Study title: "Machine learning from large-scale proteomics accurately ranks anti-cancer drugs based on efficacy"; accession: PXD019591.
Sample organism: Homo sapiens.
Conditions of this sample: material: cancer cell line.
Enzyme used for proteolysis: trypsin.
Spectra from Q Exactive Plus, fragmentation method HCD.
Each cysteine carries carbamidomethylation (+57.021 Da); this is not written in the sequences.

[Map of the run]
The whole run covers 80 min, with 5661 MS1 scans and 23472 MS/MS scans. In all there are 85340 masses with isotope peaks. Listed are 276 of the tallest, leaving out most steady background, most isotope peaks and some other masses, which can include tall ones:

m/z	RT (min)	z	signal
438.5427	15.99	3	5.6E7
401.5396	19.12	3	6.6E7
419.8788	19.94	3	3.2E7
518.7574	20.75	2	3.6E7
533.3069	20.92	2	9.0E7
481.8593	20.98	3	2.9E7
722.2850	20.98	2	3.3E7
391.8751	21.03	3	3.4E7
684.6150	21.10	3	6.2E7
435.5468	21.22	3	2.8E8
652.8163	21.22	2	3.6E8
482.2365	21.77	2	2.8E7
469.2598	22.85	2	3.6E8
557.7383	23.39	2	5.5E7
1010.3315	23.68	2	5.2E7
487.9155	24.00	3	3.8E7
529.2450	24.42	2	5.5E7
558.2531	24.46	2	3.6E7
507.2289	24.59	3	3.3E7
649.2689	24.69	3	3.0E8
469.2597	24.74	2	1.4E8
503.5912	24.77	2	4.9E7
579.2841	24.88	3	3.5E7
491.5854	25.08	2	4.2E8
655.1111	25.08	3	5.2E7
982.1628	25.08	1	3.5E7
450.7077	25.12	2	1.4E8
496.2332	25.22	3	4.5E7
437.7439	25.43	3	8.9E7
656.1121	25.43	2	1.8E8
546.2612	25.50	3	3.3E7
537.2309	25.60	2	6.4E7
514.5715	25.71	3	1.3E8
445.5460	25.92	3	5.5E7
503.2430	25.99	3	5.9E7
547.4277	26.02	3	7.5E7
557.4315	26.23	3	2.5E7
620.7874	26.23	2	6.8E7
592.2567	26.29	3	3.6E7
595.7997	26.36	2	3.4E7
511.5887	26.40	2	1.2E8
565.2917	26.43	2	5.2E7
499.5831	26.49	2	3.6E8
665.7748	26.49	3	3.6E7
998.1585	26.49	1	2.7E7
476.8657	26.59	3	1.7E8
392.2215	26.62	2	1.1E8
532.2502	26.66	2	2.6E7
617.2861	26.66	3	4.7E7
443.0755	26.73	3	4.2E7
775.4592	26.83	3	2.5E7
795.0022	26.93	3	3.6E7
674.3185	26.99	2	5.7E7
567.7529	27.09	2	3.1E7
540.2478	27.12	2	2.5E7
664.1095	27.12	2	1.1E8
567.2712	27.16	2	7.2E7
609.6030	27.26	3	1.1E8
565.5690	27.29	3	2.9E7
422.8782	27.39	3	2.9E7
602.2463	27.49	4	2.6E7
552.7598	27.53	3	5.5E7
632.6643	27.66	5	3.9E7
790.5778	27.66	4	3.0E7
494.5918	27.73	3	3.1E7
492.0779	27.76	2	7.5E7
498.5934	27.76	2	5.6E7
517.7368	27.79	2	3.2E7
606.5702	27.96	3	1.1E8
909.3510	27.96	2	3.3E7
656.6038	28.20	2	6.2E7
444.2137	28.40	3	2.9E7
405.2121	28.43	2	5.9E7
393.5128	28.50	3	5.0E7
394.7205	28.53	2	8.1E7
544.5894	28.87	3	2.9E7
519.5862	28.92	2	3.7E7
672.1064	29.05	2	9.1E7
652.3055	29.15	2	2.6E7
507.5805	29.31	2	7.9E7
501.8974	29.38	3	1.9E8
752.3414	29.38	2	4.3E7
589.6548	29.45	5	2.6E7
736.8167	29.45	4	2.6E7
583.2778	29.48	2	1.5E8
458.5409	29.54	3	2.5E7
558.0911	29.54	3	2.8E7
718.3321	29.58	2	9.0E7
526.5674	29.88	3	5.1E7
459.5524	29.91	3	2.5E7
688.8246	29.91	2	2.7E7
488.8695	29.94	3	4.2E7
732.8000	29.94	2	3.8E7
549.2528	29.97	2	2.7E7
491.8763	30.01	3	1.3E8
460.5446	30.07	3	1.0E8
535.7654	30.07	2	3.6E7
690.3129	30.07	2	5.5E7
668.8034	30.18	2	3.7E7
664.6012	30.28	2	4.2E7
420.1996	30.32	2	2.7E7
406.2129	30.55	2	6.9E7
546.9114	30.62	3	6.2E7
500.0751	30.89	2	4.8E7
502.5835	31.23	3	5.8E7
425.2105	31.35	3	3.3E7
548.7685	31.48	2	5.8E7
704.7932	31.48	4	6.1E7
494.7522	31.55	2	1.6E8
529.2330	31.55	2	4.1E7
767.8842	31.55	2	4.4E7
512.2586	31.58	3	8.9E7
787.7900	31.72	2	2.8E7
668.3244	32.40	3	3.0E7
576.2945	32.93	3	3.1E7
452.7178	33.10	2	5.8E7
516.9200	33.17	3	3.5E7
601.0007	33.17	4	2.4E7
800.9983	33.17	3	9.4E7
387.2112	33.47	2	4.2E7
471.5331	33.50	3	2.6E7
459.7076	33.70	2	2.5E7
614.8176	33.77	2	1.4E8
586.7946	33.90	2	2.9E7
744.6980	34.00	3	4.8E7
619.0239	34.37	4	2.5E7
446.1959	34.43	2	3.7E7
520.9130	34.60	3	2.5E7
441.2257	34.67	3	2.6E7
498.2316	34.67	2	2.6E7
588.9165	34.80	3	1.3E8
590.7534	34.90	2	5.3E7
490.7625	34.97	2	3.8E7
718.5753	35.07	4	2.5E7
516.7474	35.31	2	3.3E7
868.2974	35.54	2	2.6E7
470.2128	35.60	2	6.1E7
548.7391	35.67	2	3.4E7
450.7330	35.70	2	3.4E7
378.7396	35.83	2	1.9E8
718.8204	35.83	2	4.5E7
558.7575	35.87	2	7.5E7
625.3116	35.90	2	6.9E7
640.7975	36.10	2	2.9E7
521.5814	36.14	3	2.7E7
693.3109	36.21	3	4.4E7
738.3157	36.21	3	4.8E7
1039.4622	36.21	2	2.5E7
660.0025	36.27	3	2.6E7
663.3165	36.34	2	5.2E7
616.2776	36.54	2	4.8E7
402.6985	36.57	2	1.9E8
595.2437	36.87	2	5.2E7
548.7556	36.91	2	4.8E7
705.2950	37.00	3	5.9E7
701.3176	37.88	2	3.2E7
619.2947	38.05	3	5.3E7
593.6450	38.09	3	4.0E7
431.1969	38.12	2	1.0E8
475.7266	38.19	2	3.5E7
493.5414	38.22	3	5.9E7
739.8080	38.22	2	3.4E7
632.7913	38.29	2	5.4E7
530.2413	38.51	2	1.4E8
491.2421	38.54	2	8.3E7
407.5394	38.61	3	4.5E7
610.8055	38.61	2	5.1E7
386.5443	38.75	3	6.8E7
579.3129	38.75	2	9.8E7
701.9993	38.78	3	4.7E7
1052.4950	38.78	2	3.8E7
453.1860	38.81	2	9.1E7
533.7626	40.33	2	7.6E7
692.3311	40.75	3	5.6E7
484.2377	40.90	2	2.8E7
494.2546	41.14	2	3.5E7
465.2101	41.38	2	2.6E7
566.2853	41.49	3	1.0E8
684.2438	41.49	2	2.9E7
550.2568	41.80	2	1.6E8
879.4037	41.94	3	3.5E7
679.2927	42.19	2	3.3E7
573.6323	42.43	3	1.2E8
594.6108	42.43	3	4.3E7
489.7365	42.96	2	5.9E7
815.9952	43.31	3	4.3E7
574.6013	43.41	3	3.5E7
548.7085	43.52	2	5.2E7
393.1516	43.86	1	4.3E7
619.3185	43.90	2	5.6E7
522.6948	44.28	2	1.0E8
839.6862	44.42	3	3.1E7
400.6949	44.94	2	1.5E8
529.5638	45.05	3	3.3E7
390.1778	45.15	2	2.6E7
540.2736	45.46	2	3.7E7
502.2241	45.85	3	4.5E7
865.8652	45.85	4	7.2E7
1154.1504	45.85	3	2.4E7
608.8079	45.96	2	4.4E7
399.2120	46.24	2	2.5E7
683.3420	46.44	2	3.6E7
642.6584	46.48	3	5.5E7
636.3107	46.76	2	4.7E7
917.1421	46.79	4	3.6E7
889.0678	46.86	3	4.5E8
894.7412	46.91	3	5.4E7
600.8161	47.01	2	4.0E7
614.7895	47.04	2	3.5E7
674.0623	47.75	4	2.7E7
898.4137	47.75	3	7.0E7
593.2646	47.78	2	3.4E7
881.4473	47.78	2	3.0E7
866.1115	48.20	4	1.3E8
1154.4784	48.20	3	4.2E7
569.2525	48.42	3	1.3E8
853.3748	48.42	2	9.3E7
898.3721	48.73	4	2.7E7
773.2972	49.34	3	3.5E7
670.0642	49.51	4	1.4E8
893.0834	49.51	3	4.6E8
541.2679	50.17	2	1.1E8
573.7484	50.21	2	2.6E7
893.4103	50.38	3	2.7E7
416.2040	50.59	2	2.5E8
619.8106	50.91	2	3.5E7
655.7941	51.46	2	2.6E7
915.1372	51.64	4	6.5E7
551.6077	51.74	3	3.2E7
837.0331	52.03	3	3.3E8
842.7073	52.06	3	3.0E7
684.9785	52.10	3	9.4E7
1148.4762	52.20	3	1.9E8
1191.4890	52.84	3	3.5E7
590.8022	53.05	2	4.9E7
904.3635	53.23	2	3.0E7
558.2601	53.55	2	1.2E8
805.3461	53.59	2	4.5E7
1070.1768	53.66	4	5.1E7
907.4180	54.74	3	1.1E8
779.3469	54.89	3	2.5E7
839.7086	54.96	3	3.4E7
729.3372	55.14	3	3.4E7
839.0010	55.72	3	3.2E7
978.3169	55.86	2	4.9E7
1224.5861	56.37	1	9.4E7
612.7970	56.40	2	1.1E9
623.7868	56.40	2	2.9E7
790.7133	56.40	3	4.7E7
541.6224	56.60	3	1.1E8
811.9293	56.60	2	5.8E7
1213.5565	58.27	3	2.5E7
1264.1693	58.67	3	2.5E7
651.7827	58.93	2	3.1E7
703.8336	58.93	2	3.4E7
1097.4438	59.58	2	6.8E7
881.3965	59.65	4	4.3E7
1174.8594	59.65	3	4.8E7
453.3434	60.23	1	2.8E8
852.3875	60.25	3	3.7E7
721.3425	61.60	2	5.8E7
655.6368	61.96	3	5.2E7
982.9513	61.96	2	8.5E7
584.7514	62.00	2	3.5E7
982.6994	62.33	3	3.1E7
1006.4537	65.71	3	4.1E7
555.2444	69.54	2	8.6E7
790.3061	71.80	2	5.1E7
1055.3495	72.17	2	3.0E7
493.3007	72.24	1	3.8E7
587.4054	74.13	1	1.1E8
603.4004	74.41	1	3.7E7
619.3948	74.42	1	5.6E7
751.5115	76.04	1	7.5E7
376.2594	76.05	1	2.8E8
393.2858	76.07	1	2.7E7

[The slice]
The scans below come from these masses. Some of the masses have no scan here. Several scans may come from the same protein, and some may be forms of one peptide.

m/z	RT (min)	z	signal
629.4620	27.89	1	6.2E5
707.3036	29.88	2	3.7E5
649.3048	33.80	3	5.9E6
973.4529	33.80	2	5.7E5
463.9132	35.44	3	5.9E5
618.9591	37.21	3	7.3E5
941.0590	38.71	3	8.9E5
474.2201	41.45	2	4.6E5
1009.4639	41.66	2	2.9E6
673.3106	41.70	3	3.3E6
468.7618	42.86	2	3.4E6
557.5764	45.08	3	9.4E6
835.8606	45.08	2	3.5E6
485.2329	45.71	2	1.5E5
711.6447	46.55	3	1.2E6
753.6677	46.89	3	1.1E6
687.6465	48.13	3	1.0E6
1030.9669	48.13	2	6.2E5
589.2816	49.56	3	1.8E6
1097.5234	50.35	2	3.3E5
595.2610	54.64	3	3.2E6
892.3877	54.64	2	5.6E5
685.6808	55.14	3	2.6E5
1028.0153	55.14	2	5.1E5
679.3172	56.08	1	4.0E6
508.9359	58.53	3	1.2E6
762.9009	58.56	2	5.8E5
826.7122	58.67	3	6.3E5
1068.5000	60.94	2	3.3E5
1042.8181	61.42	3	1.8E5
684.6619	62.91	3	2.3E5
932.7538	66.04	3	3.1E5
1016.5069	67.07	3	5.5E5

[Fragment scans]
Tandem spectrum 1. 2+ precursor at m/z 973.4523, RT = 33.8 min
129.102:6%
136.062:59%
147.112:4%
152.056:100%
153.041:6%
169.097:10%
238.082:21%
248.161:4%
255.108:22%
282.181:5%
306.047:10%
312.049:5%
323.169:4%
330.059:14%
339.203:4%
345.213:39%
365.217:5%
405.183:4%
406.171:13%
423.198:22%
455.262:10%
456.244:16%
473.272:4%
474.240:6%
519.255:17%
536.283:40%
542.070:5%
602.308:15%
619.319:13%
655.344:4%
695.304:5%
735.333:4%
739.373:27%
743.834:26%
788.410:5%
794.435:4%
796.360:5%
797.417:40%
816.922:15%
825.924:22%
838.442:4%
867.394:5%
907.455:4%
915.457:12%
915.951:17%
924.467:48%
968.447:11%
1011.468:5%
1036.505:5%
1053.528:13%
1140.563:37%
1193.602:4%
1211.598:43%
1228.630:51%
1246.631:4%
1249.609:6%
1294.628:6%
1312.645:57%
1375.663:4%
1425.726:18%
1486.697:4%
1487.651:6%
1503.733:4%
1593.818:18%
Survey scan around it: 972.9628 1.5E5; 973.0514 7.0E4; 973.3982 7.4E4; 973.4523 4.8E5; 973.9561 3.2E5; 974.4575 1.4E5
Peaks accounted for: 129.102 y1-H2O+; 147.112 y1+; 169.097 int. PA; 248.161 y2+; 255.108 b3-H3PO4+; 282.181 int. PAL; 339.203 int. GPAL; 345.213 y3+; 423.198 b5-H3PO4+; 455.262 y4-H2O+; 456.244 y4-NH3+; 473.272 y4+; 536.283 b6-H3PO4+; 602.308 y5+; 739.373 y6+; 788.410 y15-H2O++; 797.417 y15++; 816.922 y16-H2O++; 825.924 y16++; 838.442 y7+; 907.455 y8-H2O+; 924.467 prec-H3PO4++; 1036.505 y9-NH3+; 1053.528 y9+; 1140.563 y10+; 1193.602 y11-H2O+; 1211.598 y11+; 1294.628 y12-H2O+; 1312.645 y12+; 1375.663 b14-H3PO4+; 1425.726 y13+; 1503.733 b15-H3PO4+; 1593.818 y15+
Match: S[Phospho]QGPALTASQSVHEQPTK
P(correct): 0.99
From: TRAF2 and NCK-interacting protein kinase (TNIK, Q9UKE5)

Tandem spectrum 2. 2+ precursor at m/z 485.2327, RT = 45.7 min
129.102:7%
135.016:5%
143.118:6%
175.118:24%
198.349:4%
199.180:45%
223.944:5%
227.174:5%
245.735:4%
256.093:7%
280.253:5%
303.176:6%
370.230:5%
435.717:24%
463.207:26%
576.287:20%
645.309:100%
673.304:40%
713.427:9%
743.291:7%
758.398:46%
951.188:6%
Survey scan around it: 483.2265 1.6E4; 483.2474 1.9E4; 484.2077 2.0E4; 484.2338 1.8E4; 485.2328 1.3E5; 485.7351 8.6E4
Peaks accounted for: 175.118 y1+; 199.180 a2+; 227.174 b2+; 303.176 y2+; 463.207 y3+; 576.287 y4+; 645.309 y5-H3PO4+; 743.291 y5+; 758.398 y6-H3PO4+
Match: LIS[Phospho]LCQR
P(correct): 0.99
From: Death-associated protein kinase 1 (DAPK1, P53355)

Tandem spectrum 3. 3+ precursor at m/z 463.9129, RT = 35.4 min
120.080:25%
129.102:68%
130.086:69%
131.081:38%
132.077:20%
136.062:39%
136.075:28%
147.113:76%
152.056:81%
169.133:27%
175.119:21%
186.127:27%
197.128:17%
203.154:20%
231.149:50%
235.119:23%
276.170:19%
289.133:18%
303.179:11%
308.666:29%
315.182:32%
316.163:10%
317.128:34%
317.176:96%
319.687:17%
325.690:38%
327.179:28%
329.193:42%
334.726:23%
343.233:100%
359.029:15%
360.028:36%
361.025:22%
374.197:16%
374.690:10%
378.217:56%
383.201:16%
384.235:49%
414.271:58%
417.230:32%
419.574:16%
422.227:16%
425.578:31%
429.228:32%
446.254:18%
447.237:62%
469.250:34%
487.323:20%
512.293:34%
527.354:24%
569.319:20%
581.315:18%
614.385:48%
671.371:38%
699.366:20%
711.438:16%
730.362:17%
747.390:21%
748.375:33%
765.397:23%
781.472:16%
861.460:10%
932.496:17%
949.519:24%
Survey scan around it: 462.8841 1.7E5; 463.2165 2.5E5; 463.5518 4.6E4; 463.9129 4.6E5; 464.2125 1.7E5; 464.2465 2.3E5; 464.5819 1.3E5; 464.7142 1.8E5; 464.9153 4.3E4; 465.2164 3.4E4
Peaks accounted for: 129.102 y1-H2O+; 130.086 y1-NH3+; 147.113 y1+; 343.233 y3+; 383.201 b7-H3PO4++; 384.235 b3+; 414.271 y4+; 512.293 b4+; 527.354 y5+; 581.315 b5-H3PO4+; 614.385 y6+; 711.438 y7+; 765.397 b7-H3PO4+; 949.519 b9-H3PO4+
Match: RLNQS[Phospho]PSLAPVK
P(correct): 0.99
From: Activity-dependent neuroprotector homeobox protein (ADNP, Q9H2P0)

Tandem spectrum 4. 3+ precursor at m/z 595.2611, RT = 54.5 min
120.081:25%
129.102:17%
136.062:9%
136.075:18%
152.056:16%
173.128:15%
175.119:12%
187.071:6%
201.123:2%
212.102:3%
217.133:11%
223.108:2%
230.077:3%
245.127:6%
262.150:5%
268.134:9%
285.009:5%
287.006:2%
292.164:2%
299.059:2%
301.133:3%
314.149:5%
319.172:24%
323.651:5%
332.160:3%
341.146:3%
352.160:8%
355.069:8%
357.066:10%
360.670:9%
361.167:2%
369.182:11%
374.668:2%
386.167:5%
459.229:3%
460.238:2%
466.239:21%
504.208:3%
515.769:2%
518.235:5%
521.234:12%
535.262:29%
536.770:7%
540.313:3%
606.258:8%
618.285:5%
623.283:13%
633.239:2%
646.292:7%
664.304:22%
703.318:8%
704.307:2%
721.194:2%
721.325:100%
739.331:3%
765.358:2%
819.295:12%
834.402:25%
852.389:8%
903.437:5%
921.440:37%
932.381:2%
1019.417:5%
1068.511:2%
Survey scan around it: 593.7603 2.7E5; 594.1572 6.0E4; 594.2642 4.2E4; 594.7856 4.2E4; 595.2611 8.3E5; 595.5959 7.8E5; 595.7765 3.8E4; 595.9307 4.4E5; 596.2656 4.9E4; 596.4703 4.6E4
Peaks accounted for: 120.081 immonium F; 136.075 immonium Y; 173.128 int. SL-CO; 175.119 y1+; 187.071 int. GE; 201.123 int. SL; 212.102 int. NP; 230.077 int. DN; 245.127 y2-NH3+; 262.150 y2+; 268.134 y5-H3PO4++; 292.164 b2+; 301.133 b5-NH3++; 314.149 int. PFS-H2O; 319.172 y3+; 332.160 int. PFS; 361.167 y7-H3PO4++; 374.668 b6-NH3++; 466.239 y4+; 504.208 b4-NH3+; 521.234 b4+; 535.262 y5-H3PO4+; 618.285 b5+; 633.239 y5+; 664.304 y6-H3PO4+; 721.325 y7-H3PO4+; 765.358 b6+; 819.295 y7+; 834.402 y8-H3PO4+; 852.389 b7+; 921.440 y9-H3PO4+; 932.381 y8+; 1019.417 y9+; 1068.511 y10-H3PO4+
Match: YKDNPFSLGES[Phospho]FGSR
P(correct): 0.99
From: ADP-ribosylation factor GTPase-activating protein 2 (ARFGAP2, Q8N6H7)

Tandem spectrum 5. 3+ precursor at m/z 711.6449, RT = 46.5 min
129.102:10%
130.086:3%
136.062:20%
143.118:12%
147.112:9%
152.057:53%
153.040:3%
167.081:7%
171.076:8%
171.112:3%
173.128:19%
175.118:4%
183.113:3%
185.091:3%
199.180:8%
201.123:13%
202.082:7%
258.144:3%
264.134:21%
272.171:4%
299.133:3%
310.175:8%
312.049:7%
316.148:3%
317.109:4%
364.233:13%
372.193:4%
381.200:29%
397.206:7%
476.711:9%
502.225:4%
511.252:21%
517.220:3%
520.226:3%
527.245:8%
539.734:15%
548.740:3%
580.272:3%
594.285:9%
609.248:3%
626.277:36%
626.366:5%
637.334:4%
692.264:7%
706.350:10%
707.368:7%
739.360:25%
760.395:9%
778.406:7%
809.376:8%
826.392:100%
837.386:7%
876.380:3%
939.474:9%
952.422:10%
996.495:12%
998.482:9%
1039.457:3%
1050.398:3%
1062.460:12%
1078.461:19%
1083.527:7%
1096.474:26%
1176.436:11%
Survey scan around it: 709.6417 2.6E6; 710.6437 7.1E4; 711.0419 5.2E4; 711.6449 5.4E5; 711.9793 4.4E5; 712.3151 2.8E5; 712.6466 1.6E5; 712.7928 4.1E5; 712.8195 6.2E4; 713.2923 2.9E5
Peaks accounted for: 129.102 y1-H2O+; 130.086 y1-NH3+; 143.118 int. GI-CO; 147.112 y1+; 171.112 int. GI; 173.128 int. IS-CO; 183.113 int. IS-H2O; 199.180 a2+; 201.123 int. IS; 202.082 int. NS; 258.144 int. SGI; 310.175 y2+; 316.148 int. SLD; 317.109 int. DNS; 364.233 b3+; 397.206 y3+; 476.711 b9-H3PO4++; 511.252 y4+; 520.226 b10-H3PO4++; 548.740 b11-H3PO4++; 609.248 y5-NH3+; 626.277 y5+; 637.334 b6+; 706.350 b7-H3PO4+; 739.360 y6+; 826.392 y7+; 837.386 b8-H3PO4+; 939.474 y8+; 952.422 b9-H3PO4+; 996.495 y9+; 1039.457 b10-H3PO4+; 1050.398 b9+; 1083.527 y10+; 1096.474 b11-H3PO4+; 1176.436 b11-H2O+
Match: IIHGSES[Phospho]MDSGISLDNSYK
P(correct): 0.90
Other candidates: IIHGS[Phospho]ESMDSGISLDNSYK (prob. 0.10)
From: Caspase-3 (CASP3, P42574)

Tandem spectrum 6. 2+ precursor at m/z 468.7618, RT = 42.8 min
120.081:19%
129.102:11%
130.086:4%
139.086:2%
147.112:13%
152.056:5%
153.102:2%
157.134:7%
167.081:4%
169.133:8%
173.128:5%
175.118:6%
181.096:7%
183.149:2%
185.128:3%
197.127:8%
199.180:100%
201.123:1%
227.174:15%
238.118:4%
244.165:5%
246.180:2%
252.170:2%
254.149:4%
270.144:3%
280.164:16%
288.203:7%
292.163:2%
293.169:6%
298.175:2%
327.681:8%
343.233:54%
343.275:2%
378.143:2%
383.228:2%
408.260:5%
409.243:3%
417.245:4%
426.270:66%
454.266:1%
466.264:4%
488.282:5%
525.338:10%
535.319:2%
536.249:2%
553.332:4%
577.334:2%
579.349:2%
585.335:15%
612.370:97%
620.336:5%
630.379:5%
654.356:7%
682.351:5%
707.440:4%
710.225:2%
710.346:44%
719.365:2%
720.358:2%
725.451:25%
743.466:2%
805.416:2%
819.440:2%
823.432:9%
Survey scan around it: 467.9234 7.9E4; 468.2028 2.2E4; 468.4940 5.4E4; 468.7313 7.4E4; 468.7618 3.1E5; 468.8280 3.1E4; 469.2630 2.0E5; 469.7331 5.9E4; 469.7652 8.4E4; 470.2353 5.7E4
Peaks accounted for: 129.102 y1-H2O+; 130.086 y1-NH3+; 147.112 y1+; 169.133 int. PV-CO; 173.128 int. IS-CO; 197.127 int. PV; 199.180 a2+; 201.123 int. IS; 227.174 b2+; 246.180 y2+; 343.233 y3+; 378.143 int. VT[Phospho]P; 426.270 y4-H3PO4+; 525.338 y5-H3PO4+; 612.370 y6-H3PO4+; 710.346 y6+; 725.451 y7-H3PO4+; 805.416 y7-H2O+; 823.432 y7+
Match: IISVT[Phospho]PVK
P(correct): 0.98
From: Sister chromatid cohesion protein PDS5 homolog A (PDS5A, Q29RF7)

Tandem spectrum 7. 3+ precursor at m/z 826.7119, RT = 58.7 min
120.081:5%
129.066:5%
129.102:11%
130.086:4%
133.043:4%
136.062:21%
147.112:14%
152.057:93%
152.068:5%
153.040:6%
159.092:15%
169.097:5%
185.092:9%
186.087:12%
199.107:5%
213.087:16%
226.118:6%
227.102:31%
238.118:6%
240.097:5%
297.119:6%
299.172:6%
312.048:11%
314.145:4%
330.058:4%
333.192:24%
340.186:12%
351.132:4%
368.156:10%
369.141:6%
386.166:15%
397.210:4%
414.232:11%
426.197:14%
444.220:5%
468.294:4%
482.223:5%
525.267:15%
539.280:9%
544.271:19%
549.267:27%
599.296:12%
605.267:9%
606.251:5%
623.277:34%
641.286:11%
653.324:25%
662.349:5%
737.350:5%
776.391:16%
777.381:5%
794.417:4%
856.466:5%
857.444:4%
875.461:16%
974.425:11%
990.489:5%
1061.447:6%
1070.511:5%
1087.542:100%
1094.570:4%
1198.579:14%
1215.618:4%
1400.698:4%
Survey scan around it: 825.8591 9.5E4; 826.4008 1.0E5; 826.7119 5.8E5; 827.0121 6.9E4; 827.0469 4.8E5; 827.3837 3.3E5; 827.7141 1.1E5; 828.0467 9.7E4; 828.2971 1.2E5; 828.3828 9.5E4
Peaks accounted for: 129.102 y1-H2O+; 130.086 y1-NH3+; 147.112 y1+; 159.092 immonium W; 299.172 int. LGQ; 314.145 int. GQQ; 333.192 y2+; 340.186 int. PEL; 386.166 b4-H3PO4+; 397.210 int. PELG; 414.232 int. VNIS; 426.197 int. PDVN; 444.220 y3-H2O+; 482.223 int. PSAPE; 525.267 int. PELGQ; 539.280 int. PDVNI; 544.271 y9++; 549.267 y4+; 599.296 y10-H2O++; 641.286 b7-H3PO4+; 653.324 int. PELGQQ; 662.349 y5+; 776.391 y6+; 857.444 y7-H2O+; 875.461 y7+; 990.489 y8+; 1070.511 y9-NH3+; 1087.542 y9+; 1198.579 y10-NH3+
Match: QSST[Phospho]PSAPELGQQPDVNISEWK
P(correct): 0.45
Other candidates: QSS[Phospho]TPSAPELGQQPDVNISEWK (prob. 0.20); QS[Phospho]STPSAPELGQQPDVNISEWK (prob. 0.20); QSSTPS[Phospho]APELGQQPDVNISEWK (prob. 0.15)
From: Isoform 2 of Phosphorylase b kinase regulatory subunit beta (PHKB, Q93100-2) (or a close relative)

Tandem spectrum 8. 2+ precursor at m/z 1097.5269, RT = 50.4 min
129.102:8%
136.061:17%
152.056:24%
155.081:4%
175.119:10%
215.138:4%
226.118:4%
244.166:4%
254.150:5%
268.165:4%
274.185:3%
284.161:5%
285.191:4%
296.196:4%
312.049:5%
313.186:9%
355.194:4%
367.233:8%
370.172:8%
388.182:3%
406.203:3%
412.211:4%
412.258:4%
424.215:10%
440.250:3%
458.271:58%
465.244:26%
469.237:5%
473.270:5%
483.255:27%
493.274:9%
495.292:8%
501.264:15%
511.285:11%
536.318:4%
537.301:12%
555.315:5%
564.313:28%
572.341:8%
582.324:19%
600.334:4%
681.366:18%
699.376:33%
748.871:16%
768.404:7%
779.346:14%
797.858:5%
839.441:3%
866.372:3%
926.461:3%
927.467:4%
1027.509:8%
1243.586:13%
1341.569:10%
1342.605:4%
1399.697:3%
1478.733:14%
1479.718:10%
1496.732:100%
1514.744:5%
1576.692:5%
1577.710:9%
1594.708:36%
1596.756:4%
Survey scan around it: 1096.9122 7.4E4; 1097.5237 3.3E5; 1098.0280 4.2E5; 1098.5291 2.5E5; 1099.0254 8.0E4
Peaks accounted for: 155.081 int. PG; 175.119 y1+; 215.138 int. TL; 254.150 int. VPG; 274.185 y2+; 284.161 int. PSV; 367.233 int. LVPG; 370.172 b5-H2O+; 388.182 b5+; 458.271 y4+; 473.270 a6+; 483.255 b6-H2O+; 501.264 b6+; 572.341 a7+; 582.324 b7-H2O+; 600.334 b7+; 681.366 y7-H3PO4+; 748.871 y16-H3PO4++; 768.404 y8-H3PO4+; 779.346 y7+; 797.858 y16++; 839.441 y9-H3PO4+; 866.372 y8+; 926.461 y10-H3PO4+; 927.467 y10-H3PO4+ iso1; 1027.509 y11-H3PO4+; 1243.586 y13-H3PO4+; 1341.569 y13+; 1496.732 y16-H3PO4+; 1576.692 y16-H2O+; 1594.708 y16+
Match: GAASTLVPGVSETSASPGS[Phospho]PSVR
P(correct): 0.80
Other candidates: GAASTLVPGVSETSAS[Phospho]PGSPSVR (prob. 0.20)
From: Helicase SRCAP (SRCAP, Q6ZRS2)

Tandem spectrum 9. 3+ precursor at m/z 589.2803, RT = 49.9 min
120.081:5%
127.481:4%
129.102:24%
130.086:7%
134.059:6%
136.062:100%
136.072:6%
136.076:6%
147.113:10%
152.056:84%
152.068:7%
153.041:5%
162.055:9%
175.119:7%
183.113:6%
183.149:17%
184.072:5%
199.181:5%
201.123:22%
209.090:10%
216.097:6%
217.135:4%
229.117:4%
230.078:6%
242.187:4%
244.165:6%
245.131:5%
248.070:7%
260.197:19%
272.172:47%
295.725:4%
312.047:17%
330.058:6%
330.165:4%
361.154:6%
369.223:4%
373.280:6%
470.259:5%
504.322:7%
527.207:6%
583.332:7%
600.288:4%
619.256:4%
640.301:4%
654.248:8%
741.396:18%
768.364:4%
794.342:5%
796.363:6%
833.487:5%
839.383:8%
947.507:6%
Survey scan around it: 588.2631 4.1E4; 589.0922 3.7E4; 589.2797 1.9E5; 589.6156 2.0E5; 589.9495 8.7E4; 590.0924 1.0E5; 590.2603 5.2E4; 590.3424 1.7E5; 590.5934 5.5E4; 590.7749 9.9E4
Peaks accounted for: 175.119 y1+; 183.113 b2-NH3+; 272.172 y2+; 369.223 y3+; 600.288 y11++; 796.363 b15++
Match: KASS[Phospho]LDS[Phospho]AVPIAPPPR
P(correct): 0.20
Other candidates: KAS[Phospho]SLDS[Phospho]AVPIAPPPR (prob. 0.20); KAS[Phospho]S[Phospho]LDSAVPIAPPPR (prob. 0.05); other (prob. 0.55)
From: E3 ubiquitin-protein ligase SH3RF1 (SH3RF1, Q7Z6J0), if the peptide is right

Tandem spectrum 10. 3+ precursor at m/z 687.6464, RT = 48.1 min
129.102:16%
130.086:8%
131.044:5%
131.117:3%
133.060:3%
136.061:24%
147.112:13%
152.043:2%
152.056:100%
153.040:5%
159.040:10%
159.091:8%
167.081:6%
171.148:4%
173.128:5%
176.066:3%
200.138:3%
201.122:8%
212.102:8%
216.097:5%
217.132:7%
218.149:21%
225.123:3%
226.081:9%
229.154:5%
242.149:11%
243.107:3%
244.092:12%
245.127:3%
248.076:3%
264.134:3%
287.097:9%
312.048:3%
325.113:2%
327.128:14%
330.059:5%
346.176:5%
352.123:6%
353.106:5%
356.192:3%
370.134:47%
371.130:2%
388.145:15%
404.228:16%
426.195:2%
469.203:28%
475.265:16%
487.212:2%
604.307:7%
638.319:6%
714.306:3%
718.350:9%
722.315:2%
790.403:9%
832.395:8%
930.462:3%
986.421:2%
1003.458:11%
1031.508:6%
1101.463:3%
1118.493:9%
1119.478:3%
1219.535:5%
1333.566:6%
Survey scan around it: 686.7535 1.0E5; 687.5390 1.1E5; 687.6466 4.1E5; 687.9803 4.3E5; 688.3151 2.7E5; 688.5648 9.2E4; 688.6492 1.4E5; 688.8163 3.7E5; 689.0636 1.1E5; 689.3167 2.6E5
Peaks accounted for: 129.102 y1-H2O+; 130.086 y1-NH3+; 131.044 a1+; 147.112 y1+; 159.040 b1+; 159.091 immonium W; 200.138 y2-H2O+; 201.122 y2-NH3+; 216.097 int. NT; 218.149 y2+; 226.081 int. NE-H2O; 242.149 int. IQ; 243.107 int. QN; 244.092 int. NE; 287.097 b2+; 356.192 int. IQN; 370.134 b3-H2O+; 388.145 b3+; 404.228 y3+; 469.203 b4-H2O+; 475.265 y4+; 487.212 b4+; 604.307 y5+; 718.350 y6+; 722.315 y13-H2O++; 832.395 y7+; 986.421 y9-NH3+; 1003.458 y9+; 1101.463 y10-NH3+; 1219.535 y11+; 1333.566 y12+
Match: [Carbamyl]-DQTVIQNTDGNNNEAWAK
P(correct): 0.85
Other candidates: other (prob. 0.15)
From: Serotransferrin (TF, Q29443, Bos taurus), a common contaminant

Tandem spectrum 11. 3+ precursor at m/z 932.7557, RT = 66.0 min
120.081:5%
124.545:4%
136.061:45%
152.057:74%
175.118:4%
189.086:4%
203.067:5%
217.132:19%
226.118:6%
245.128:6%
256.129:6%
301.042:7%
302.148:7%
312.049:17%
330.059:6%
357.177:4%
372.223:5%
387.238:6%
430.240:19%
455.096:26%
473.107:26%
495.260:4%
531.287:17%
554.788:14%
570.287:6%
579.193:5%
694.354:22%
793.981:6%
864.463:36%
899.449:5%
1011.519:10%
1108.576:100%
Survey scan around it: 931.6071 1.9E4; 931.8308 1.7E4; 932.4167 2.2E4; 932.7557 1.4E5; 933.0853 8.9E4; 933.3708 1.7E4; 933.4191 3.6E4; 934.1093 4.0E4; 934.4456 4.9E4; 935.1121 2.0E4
Peaks accounted for: 120.081 immonium F; 175.118 y1+; 189.086 int. ST; 245.128 y2-NH3+; 256.129 b3-H3PO4+; 302.148 int. PFG; 357.177 int. PSTA; 430.240 y4+; 531.287 y5+; 554.788 y10++; 570.287 b7-H3PO4+; 694.354 y6+; 864.463 y8+; 1011.519 y9+; 1108.576 y10+
Match: S[Phospho]VSSVAGM[Oxidation]GMDPSTAGGVPFGLYTPASR via the M+1 peak
P(correct): 0.25
Other candidates: SVSS[Phospho]VAGM[Oxidation]GMDPSTAGGVPFGLYTPASR via the M+1 peak (prob. 0.20); SVS[Phospho]SVAGM[Oxidation]GMDPSTAGGVPFGLYTPASR via the M+1 peak (prob. 0.20); SVSSVAGMGM[Oxidation]DPS[Phospho]TAGGVPFGLYTPASR via the M+1 peak (prob. 0.10); other (prob. 0.25)
From: E3 ubiquitin-protein ligase ZNRF1 (ZNRF1, Q8ND25), if the peptide is right

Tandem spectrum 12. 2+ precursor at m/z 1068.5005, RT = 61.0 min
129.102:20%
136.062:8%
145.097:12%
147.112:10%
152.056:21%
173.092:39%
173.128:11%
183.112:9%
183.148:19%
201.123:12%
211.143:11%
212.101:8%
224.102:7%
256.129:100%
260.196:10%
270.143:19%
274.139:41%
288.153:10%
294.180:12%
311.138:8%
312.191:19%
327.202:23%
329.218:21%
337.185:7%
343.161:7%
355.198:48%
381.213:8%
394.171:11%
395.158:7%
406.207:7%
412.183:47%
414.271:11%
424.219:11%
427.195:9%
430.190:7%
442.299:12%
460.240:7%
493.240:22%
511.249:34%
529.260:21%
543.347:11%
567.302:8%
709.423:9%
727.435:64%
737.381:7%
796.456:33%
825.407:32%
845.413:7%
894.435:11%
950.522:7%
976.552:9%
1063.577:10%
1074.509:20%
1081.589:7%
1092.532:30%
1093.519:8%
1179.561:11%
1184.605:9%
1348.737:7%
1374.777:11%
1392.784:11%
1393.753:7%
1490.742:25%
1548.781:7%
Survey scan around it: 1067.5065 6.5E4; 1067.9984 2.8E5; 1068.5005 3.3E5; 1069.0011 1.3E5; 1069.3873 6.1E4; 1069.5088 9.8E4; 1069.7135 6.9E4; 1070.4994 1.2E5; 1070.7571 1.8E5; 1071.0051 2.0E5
Peaks accounted for: 129.102 y1-H2O+; 145.097 a2+; 147.112 y1+; 173.092 b2+; 173.128 int. TV-CO; 183.112 int. TV-H2O; 183.148 int. PL-CO; 201.123 int. TV; 211.143 int. PL; 256.129 b3-H2O+; 260.196 y2+; 270.143 int. TVS-H2O; 274.139 b3+; 288.153 int. TVS; 294.180 int. PLT-H2O; 312.191 int. PLT; 329.218 y3-H3PO4+; 355.198 b4-H2O+; 394.171 int. LS[Phospho]L; 427.195 y3+; 442.299 y4-H3PO4+; 460.240 b5+; 529.260 b6-H2O+; 543.347 y5-H3PO4+; 727.435 y7-H3PO4+; 825.407 y7+; 894.435 y8-H3PO4+; 1092.532 y10-H3PO4+; 1179.561 y11-H3PO4+; 1490.742 y14-H3PO4+
Match: TATVSSPLTSPTS[Phospho]PSTLS[Phospho]LK via the M+1 peak
P(correct): 0.55
Other candidates: TATVSSPLTS[Phospho]PTSPSTLS[Phospho]LK via the M+1 peak (prob. 0.40)
From: Bridging integrator 2 (BIN2, Q9UBW5)

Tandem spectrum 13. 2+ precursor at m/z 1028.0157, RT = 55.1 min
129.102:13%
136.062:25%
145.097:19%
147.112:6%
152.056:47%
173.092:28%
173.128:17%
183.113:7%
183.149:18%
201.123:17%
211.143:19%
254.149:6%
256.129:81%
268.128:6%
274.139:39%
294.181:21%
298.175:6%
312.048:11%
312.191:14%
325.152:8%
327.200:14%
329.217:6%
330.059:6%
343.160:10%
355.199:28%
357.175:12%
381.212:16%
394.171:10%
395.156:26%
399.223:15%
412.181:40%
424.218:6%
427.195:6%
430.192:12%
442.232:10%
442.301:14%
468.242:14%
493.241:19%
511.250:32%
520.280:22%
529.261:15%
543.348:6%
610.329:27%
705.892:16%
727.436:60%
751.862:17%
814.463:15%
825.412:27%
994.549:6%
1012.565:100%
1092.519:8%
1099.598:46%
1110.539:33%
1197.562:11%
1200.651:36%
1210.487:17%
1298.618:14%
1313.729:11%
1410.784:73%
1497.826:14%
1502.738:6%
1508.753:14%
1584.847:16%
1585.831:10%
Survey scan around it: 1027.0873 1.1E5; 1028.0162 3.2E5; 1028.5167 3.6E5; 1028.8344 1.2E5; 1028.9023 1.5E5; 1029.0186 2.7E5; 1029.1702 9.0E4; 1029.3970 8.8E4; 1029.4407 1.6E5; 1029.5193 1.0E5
Peaks accounted for: 129.102 y1-H2O+; 145.097 a2+; 147.112 y1+; 173.092 b2+; 173.128 int. TV-CO; 183.113 int. TV-H2O; 183.149 int. PL-CO; 201.123 int. TV; 211.143 int. PL; 256.129 b3-H2O+; 274.139 b3+; 294.181 int. PLT-H2O; 298.175 int. SPL; 312.191 int. PLT; 329.217 y3-H3PO4+; 355.199 b4-H2O+; 394.171 int. LS[Phospho]L; 399.223 int. SPLT; 427.195 y3+; 442.232 b5-H2O+; 442.301 y4-H3PO4+; 529.261 b6-H2O+; 543.348 y5-H3PO4+; 705.892 y14-H3PO4++; 727.436 y7-H3PO4+; 814.463 y8-H3PO4+; 825.412 y7+; 1012.565 y10-H3PO4+; 1092.519 y10-H2O+; 1099.598 y11-H3PO4+; 1110.539 y10+; 1197.562 y11+; 1200.651 y12-H3PO4+; 1298.618 y12+; 1313.729 y13-H3PO4+; 1410.784 y14-H3PO4+; 1497.826 y15-H3PO4+; 1508.753 y14+; 1584.847 y16-H3PO4+
Match: TATVSSPLTSPTSPSTLS[Phospho]LK
P(correct): 0.99
From: Bridging integrator 2 (BIN2, Q9UBW5)

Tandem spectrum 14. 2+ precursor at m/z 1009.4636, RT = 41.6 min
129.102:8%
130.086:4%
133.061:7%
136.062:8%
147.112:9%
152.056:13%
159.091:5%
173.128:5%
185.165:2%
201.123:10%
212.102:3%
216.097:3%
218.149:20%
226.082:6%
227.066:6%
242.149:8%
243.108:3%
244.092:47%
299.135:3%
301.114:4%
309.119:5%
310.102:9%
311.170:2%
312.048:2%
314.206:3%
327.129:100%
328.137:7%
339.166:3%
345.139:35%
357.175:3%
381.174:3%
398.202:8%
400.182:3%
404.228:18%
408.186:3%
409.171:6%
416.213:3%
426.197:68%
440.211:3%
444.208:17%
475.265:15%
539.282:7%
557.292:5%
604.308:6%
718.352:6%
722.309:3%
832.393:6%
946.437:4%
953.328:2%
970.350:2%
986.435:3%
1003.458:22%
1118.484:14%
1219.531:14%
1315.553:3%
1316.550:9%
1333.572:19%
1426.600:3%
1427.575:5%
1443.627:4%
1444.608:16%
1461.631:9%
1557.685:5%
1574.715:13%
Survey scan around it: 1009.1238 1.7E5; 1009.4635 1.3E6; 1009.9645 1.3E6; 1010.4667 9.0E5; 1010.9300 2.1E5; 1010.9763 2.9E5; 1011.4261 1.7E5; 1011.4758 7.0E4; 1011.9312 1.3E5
Compared with scan 10, this peptide measures about 43.00 Da lighter. Shared peaks include that scan's y3+, y4+, y5+, y6+, y7+, y9+, y11+ and y12+. Moved by the same mass: scan 10's b2+ to 244.092, b3+ to 345.139, b4+ to 444.208.
Peaks accounted for: 129.102 y1-H2O+; 130.086 y1-NH3+; 147.112 y1+; 159.091 immonium W; 201.123 y2-NH3+; 216.097 a2+; 218.149 y2+; 226.082 b2-H2O+; 227.066 b2-NH3+; 242.149 int. IQ; 243.108 int. QN; 244.092 b2+; 314.206 int. TVI; 327.129 b3-H2O+; 345.139 b3+; 404.228 y3+; 416.213 a4+; 426.197 b4-H2O+; 444.208 b4+; 475.265 y4+; 539.282 b5-H2O+; 557.292 b5+; 604.308 y5+; 718.352 y6+; 722.309 y13-H2O++; 832.393 y7+; 946.437 y8+; 986.435 y9-NH3+; 1003.458 y9+; 1118.484 y10+; 1219.531 y11+; 1315.553 y12-H2O+; 1316.550 y12-NH3+; 1333.572 y12+; 1443.627 y13-H2O+; 1444.608 y13-NH3+; 1461.631 y13+; 1557.685 y14-NH3+; 1574.715 y14+
Match: DQTVIQNTDGNNNEAWAK
P(correct): 0.99
From: Serotransferrin (TF, Q29443, Bos taurus), a common contaminant

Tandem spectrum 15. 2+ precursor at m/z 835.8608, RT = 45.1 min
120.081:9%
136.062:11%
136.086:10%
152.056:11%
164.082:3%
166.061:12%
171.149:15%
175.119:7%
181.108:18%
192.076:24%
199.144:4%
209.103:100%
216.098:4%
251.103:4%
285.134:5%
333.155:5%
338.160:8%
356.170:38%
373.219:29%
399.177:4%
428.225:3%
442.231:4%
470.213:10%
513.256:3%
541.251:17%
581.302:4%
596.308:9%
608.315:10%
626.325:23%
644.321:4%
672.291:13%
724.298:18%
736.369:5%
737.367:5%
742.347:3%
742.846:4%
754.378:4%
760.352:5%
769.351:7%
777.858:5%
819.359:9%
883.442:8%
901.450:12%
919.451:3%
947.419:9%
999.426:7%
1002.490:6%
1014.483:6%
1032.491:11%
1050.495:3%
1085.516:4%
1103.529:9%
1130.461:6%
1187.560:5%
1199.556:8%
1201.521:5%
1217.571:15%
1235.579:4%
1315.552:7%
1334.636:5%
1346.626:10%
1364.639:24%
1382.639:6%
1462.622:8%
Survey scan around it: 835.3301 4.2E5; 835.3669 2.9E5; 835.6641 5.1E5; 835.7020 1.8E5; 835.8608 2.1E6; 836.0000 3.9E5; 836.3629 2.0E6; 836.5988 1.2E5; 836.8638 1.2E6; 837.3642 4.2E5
Peaks accounted for: 120.081 immonium F; 175.119 y1+; 181.108 a2+; 209.103 b2+; 285.134 int. HF; 333.155 int. FNA; 338.160 b3-H2O+; 356.170 b3+; 373.219 y3+; 399.177 int. HFN; 470.213 b4+; 513.256 a5+; 541.251 b5+; 626.325 y6-H3PO4+; 672.291 b6+; 724.298 y6+; 754.378 y7-H3PO4+; 819.359 b7+; 901.450 y8-H3PO4+; 947.419 b8+; 999.426 y8+; 1032.491 y9-H3PO4+; 1103.529 y10-H3PO4+; 1130.461 y9+; 1217.571 y11-H3PO4+; 1315.552 y11+; 1364.639 y12-H3PO4+; 1462.622 y12+
Match: AHFNAMFQPSS[Phospho]PTR
P(correct): 0.90
Other candidates: AHFNAMFQPS[Phospho]SPTR (prob. 0.05)
From: General transcription factor 3C polypeptide 2 (GTF3C2, Q8WUA4)

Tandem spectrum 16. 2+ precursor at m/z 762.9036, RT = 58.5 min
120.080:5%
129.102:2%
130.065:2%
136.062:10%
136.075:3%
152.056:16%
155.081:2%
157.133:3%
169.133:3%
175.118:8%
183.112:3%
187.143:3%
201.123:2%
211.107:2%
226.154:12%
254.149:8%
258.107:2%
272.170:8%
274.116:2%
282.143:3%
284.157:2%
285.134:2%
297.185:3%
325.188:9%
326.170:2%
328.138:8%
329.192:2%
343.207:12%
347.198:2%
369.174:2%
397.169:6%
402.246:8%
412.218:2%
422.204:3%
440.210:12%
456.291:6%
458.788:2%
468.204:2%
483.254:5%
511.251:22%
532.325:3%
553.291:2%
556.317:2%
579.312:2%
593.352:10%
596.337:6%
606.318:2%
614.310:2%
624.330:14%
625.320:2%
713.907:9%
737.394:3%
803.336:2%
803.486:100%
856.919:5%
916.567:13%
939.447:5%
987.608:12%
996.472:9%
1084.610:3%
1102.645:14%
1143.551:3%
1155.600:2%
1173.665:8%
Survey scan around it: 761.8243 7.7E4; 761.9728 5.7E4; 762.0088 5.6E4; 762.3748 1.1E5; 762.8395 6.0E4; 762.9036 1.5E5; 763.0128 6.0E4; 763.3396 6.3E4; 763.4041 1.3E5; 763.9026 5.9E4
Peaks accounted for: 175.118 y1+; 254.149 b3-H3PO4+; 258.107 int. ADA; 272.170 y2+; 325.188 b4-H3PO4+; 343.207 y3+; 402.246 y7++; 440.210 b5-H3PO4+; 456.291 y4+; 458.788 y8++; 511.251 b6-H3PO4+; 532.325 int. PLHIA; 593.352 y5+; 624.330 b7-H3PO4+; 713.907 prec-H3PO4++; 803.486 y7+; 916.567 y8+; 987.608 y9+; 1084.610 b11-H3PO4+; 1173.665 y11+
Match: AS[Phospho]LADALPLHIAPR
P(correct): 0.99
From: E3 ubiquitin-protein ligase ZNRF1 (ZNRF1, Q8ND25)

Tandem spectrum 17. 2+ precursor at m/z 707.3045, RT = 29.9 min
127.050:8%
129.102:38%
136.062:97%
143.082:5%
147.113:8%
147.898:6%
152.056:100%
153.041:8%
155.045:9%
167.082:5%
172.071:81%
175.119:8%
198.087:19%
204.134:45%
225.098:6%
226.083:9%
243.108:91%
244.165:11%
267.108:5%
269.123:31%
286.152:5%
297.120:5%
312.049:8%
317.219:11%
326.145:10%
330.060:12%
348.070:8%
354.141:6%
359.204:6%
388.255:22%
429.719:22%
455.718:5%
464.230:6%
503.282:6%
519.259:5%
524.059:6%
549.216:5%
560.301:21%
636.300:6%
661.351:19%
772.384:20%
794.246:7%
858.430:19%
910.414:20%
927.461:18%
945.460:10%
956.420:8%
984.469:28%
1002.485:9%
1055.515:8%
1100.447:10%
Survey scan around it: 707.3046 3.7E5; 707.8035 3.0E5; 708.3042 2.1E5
Peaks accounted for: 129.102 y1-H2O+; 143.082 int. AA; 147.113 y1+; 155.045 b2-NH3+; 172.071 b2+; 204.134 y2+; 225.098 b3-H2O+; 226.083 b3-NH3+; 243.108 b3+; 297.120 b4-NH3+; 317.219 y3+; 354.141 b5-NH3+; 388.255 y4+; 429.719 y9-H3PO4++; 503.282 y5+; 560.301 y6+; 661.351 y7+; 772.384 y8-NH3+; 858.430 y9-H3PO4+; 945.460 y10-H3PO4+; 1002.485 y11-H3PO4+
Match: GNAAGSS[Phospho]QTGDALGK
P(correct): 0.98
From: Transcription factor 12 (TCF12, Q99081)

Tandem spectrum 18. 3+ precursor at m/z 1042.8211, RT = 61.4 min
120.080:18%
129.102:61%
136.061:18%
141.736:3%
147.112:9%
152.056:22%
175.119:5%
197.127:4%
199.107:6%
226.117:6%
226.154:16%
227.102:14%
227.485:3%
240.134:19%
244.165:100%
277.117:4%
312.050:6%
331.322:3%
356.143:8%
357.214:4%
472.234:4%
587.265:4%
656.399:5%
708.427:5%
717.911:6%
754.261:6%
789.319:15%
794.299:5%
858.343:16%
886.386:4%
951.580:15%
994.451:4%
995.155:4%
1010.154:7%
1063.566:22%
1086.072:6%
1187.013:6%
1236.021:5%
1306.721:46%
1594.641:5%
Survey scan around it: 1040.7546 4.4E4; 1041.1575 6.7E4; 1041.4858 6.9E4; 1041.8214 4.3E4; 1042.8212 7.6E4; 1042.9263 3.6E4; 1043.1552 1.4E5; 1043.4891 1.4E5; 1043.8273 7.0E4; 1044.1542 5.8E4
Peaks accounted for: 120.080 immonium F; 129.102 y1-H2O+; 147.112 y1+; 197.127 int. PV; 199.107 int. PE-CO; 226.154 y2-H2O+; 227.102 int. PE; 244.165 y2+; 277.117 int. FE; 356.143 int. PEE; 357.214 b3+; 472.234 b4+; 587.265 b5+; 656.399 y6+; 717.911 y13++; 789.319 b7+; 858.343 b8-H3PO4+; 951.580 y9+; 1010.154 prec-H3PO4+++; 1086.072 y19++; 1236.021 b21++; 1306.721 y12+; 1594.641 b14-H3PO4+
Match: KLDDDSDS[Phospho]PSFFEEKPEEPVVLALDPK
P(correct): 0.85
Other candidates: other (prob. 0.15)
From: Activity-dependent neuroprotector homeobox protein (ADNP, Q9H2P0)

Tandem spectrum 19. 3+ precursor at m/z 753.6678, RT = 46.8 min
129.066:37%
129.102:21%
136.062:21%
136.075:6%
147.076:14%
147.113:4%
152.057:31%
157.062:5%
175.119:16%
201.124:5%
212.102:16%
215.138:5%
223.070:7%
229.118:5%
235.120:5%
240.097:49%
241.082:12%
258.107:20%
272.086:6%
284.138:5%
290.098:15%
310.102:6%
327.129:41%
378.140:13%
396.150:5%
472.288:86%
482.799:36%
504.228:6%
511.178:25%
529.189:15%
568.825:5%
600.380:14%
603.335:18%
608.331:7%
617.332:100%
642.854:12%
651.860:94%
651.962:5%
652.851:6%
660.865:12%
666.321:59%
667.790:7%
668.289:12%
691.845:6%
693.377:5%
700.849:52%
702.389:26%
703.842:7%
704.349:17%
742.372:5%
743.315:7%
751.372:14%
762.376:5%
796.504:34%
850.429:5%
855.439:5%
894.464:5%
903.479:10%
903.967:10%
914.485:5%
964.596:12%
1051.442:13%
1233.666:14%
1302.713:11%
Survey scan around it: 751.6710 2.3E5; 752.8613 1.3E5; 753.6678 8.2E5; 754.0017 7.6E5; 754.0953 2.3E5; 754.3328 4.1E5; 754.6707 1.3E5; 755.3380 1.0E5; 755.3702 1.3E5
Peaks accounted for: 175.119 y1+; 240.097 b2-H2O+; 241.082 b2-NH3+; 258.107 b2+; 272.086 int. SSD-H2O; 290.098 int. SSD; 327.129 b3-H2O+; 472.288 y4+; 482.799 y9-H3PO4++; 529.189 b5-H2O+; 568.825 y11-H3PO4++; 600.380 y5+; 660.865 y13-H3PO4++; 700.849 y13-H2O++; 743.315 b7-H3PO4+; 751.372 y14-H3PO4++; 796.504 y7+; 964.596 y9-H3PO4+
Match: EQSSDLT[Phospho]PSGDVS[Phospho]PVKPLSR
P(correct): 0.50
Other candidates: EQSSDLTPS[Phospho]GDVS[Phospho]PVKPLSR (prob. 0.40)
From: Microprocessor complex subunit DGCR8 (DGCR8, Q8WYQ5)

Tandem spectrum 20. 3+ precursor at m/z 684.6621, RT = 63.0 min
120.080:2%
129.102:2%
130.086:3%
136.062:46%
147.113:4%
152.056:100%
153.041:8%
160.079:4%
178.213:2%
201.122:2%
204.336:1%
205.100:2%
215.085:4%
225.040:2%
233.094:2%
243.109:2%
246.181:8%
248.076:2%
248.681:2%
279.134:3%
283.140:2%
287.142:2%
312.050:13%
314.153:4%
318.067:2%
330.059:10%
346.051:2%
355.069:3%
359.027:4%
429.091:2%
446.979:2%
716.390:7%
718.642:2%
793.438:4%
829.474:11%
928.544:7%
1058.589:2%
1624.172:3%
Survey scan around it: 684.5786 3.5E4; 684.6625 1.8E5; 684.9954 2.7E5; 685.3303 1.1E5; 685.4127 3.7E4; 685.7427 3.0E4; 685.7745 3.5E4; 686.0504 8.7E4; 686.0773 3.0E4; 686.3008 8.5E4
Peaks accounted for: 129.102 y1-H2O+; 130.086 y1-NH3+; 147.113 y1+; 205.100 a2+; 215.085 b2-H2O+; 233.094 b2+; 246.181 y2+; 314.153 b3-H2O+; 716.390 y6+; 829.474 y7+; 928.544 y8+
Match: MTVVDS[Phospho]PGQEVLNQLDVK
P(correct): 0.90
From: General transcription factor 3C polypeptide 2 (GTF3C2, Q8WUA4)

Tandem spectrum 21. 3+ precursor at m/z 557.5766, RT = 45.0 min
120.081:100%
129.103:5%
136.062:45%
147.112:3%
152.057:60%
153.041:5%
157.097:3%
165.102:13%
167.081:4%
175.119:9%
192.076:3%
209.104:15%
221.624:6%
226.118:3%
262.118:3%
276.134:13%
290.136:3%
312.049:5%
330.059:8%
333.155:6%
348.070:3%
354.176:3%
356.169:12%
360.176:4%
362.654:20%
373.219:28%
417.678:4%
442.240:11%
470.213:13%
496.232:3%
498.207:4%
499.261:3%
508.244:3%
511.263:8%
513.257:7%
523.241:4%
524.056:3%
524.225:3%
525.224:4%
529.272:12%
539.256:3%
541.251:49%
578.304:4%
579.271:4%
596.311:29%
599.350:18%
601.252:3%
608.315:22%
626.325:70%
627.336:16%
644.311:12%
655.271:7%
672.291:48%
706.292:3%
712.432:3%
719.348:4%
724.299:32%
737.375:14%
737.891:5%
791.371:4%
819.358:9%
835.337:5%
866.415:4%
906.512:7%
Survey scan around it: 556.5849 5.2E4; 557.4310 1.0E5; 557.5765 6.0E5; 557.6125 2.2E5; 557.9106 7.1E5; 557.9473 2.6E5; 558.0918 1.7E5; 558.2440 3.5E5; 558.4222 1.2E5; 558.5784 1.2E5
Same neutral mass as scan 15, in a different charge state and at about the same time. Shared peaks include that scan's b3+, b4+, b5+, b6+, b7+, y1+, y3+ and y6+.
Peaks accounted for: 120.081 immonium F; 175.119 y1+; 209.104 b2+; 221.624 y4-H3PO4++; 226.118 int. QP; 262.118 int. FN; 276.134 int. FQ; 333.155 int. FNA; 356.169 b3+; 362.654 y6++; 373.219 y3+; 417.678 y7-H2O++; 442.240 y4-H3PO4+; 470.213 b4+; 513.257 a5+; 523.241 b5-H2O+; 524.225 b5-NH3+; 529.272 y5-H3PO4+; 541.251 b5+; 601.252 y10++; 626.325 y6-H3PO4+; 672.291 b6+; 706.292 y6-H2O+; 724.299 y6+; 819.358 b7+; 835.337 y7-NH3+
Match: AHFNAMFQPSS[Phospho]PTR
P(correct): 0.98
From: General transcription factor 3C polypeptide 2 (GTF3C2, Q8WUA4)

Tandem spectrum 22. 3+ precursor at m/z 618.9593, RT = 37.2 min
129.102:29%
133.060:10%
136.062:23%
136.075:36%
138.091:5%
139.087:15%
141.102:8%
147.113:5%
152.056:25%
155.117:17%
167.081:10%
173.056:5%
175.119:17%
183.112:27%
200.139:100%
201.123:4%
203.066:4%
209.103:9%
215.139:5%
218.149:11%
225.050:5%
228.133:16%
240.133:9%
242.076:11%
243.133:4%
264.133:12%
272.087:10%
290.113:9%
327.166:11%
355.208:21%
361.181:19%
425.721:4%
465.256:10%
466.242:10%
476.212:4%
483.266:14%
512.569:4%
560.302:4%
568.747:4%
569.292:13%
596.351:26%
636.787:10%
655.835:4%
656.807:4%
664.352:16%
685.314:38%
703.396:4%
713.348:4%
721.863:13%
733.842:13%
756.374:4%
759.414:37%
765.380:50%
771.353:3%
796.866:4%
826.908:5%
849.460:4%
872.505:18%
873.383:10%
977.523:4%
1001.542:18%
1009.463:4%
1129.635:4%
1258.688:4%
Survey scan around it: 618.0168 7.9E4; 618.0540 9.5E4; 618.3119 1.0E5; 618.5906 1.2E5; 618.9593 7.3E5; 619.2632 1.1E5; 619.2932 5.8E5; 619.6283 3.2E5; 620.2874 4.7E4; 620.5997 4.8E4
Peaks accounted for: 129.102 y1-H2O+; 136.075 immonium Y; 147.113 y1+; 200.139 a2+; 201.123 y2-NH3+; 203.066 int. SD; 209.103 int. HA; 215.139 int. EL-CO; 218.149 y2+; 228.133 b2+; 243.133 int. EL; 355.208 y3+; 465.256 y4-H2O+; 466.242 y4-NH3+; 483.266 y4+; 596.351 y5+; 664.352 y11-H3PO4++; 713.348 y11++; 721.863 y12-H3PO4++; 759.414 y6+; 765.380 y13-H3PO4++; 872.505 y7+; 1001.542 y8+; 1129.635 y9+; 1258.688 y10+
Match: NLSDS[Phospho]EKELYIQHAK
P(correct): 0.99
From: Transcription factor A, mitochondrial (TFAM, Q00059)

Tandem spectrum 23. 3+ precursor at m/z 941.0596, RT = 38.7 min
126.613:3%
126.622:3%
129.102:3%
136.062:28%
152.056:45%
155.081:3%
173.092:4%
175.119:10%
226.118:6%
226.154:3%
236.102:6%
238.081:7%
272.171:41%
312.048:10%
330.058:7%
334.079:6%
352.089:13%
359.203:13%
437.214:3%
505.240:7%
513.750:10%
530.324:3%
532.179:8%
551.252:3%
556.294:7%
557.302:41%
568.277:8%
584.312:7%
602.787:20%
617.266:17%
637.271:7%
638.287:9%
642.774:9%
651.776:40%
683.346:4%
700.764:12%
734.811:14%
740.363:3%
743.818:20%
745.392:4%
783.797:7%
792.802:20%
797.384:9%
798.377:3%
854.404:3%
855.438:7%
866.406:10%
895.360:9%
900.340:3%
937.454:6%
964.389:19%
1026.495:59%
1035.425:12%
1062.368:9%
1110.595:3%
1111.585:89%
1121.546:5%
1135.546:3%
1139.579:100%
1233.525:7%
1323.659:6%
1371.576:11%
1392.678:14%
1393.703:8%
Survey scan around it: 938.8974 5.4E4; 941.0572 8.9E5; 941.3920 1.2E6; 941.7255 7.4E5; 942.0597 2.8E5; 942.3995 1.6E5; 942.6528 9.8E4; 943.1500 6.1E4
Peaks accounted for: 155.081 b2-H2O+; 173.092 b2+; 175.119 y1+; 226.118 b3-H2O+; 272.171 y2+; 334.079 int. PSS[Phospho]-H2O; 352.089 int. PSS[Phospho]; 359.203 y3+; 505.240 b11-NH3++; 513.750 b11++; 557.302 y5+; 584.312 b6+; 617.266 y13-H3PO4++; 683.346 y7-H3PO4+; 700.764 y14-H3PO4++; 740.363 y8-H3PO4+; 792.802 y16-H3PO4++; 797.384 y9-H3PO4+; 855.438 b9+; 895.360 y9+; 964.389 y10-H3PO4+; 1026.495 b11+; 1035.425 y11-H3PO4+; 1062.368 y10+; 1111.585 a12+; 1139.579 b12+; 1233.525 y13-H3PO4+; 1323.659 b14+; 1392.678 b15-H3PO4+
Match: ATASPRPSSGNIPSS[Phospho]PTAS[Phospho]GGGS[Phospho]PTSPR
P(correct): 0.95
From: Bridging integrator 2 (BIN2, Q9UBW5)

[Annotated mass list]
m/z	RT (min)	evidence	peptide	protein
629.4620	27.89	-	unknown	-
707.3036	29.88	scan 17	GNAAGSS[Phospho]QTGDALGK	TCF12
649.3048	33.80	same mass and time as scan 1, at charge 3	S[Phospho]QGPALTASQSVHEQPTK	TNIK
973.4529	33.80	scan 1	S[Phospho]QGPALTASQSVHEQPTK	TNIK
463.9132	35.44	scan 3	RLNQS[Phospho]PSLAPVK	ADNP
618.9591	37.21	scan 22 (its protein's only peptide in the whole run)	NLSDS[Phospho]EKELYIQHAK	TFAM (rests on one peptide)
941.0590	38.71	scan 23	ATASPRPSSGNIPSS[Phospho]PTAS[Phospho]GGGS[Phospho]PTSPR	BIN2
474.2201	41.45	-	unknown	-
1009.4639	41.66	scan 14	DQTVIQNTDGNNNEAWAK	TF of Bos taurus, a contaminant
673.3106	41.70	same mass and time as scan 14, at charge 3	DQTVIQNTDGNNNEAWAK	TF of Bos taurus, a contaminant
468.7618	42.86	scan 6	IISVT[Phospho]PVK	PDS5A
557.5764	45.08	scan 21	AHFNAMFQPSS[Phospho]PTR	GTF3C2
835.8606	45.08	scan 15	AHFNAMFQPSS[Phospho]PTR (site uncertain)	GTF3C2
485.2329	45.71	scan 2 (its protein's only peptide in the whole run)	LIS[Phospho]LCQR	DAPK1 (rests on one peptide)
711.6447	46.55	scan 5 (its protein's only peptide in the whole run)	IIHGSES[Phospho]MDSGISLDNSYK (site uncertain)	CASP3 (rests on one peptide)
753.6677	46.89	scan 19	EQSSDLT[Phospho]PSGDVS[Phospho]PVKPLSR (site uncertain)	DGCR8
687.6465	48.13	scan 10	[Carbamyl]-DQTVIQNTDGNNNEAWAK	TF of Bos taurus, a contaminant
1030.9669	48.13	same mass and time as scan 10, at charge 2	[Carbamyl]-DQTVIQNTDGNNNEAWAK	TF of Bos taurus, a contaminant
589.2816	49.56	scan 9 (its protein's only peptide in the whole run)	KASS[Phospho]LDS[Phospho]AVPIAPPPR (only a guess)	SH3RF1, if the peptide is right (rests on one peptide)
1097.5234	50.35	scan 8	GAASTLVPGVSETSASPGS[Phospho]PSVR (site uncertain)	SRCAP
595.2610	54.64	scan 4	YKDNPFSLGES[Phospho]FGSR	ARFGAP2
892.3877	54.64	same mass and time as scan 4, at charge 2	YKDNPFSLGES[Phospho]FGSR	ARFGAP2
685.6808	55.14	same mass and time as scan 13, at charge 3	TATVSSPLTSPTSPSTLS[Phospho]LK	BIN2
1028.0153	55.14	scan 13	TATVSSPLTSPTSPSTLS[Phospho]LK	BIN2
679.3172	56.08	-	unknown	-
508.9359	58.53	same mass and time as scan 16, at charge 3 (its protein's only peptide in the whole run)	AS[Phospho]LADALPLHIAPR	ZNRF1 (rests on one peptide)
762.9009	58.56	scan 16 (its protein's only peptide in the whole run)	AS[Phospho]LADALPLHIAPR	ZNRF1 (rests on one peptide)
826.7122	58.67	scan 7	QSST[Phospho]PSAPELGQQPDVNISEWK (site uncertain)	PHKB (or a close relative)
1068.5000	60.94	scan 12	TATVSSPLTSPTS[Phospho]PSTLS[Phospho]LK via the M+1 peak (site uncertain)	BIN2
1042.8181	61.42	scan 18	KLDDDSDS[Phospho]PSFFEEKPEEPVVLALDPK	ADNP
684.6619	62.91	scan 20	MTVVDS[Phospho]PGQEVLNQLDVK	GTF3C2
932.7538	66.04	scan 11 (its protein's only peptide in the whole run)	S[Phospho]VSSVAGM[Oxidation]GMDPSTAGGVPFGLYTPASR via the M+1 peak (only a guess)	ZNRF1, if the peptide is right (rests on one peptide)
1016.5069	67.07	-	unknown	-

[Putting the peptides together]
- Scans 3 and 18: 2 peptides of Activity-dependent neuroprotector homeobox protein (ADNP, Q9H2P0). These scans cover residues 705-716 and 731-757 of its 1102 residues.
- Scans 12, 13 and 23: 2 peptides of Bridging integrator 2 (BIN2, Q9UBW5). These scans cover residues 268-287 and 422-449 of its 565 residues.
- Scans 15, 20 and 21: 2 peptides of General transcription factor 3C polypeptide 2 (GTF3C2, Q8WUA4). These scans cover residues 20-37 and 883-896 of its 911 residues.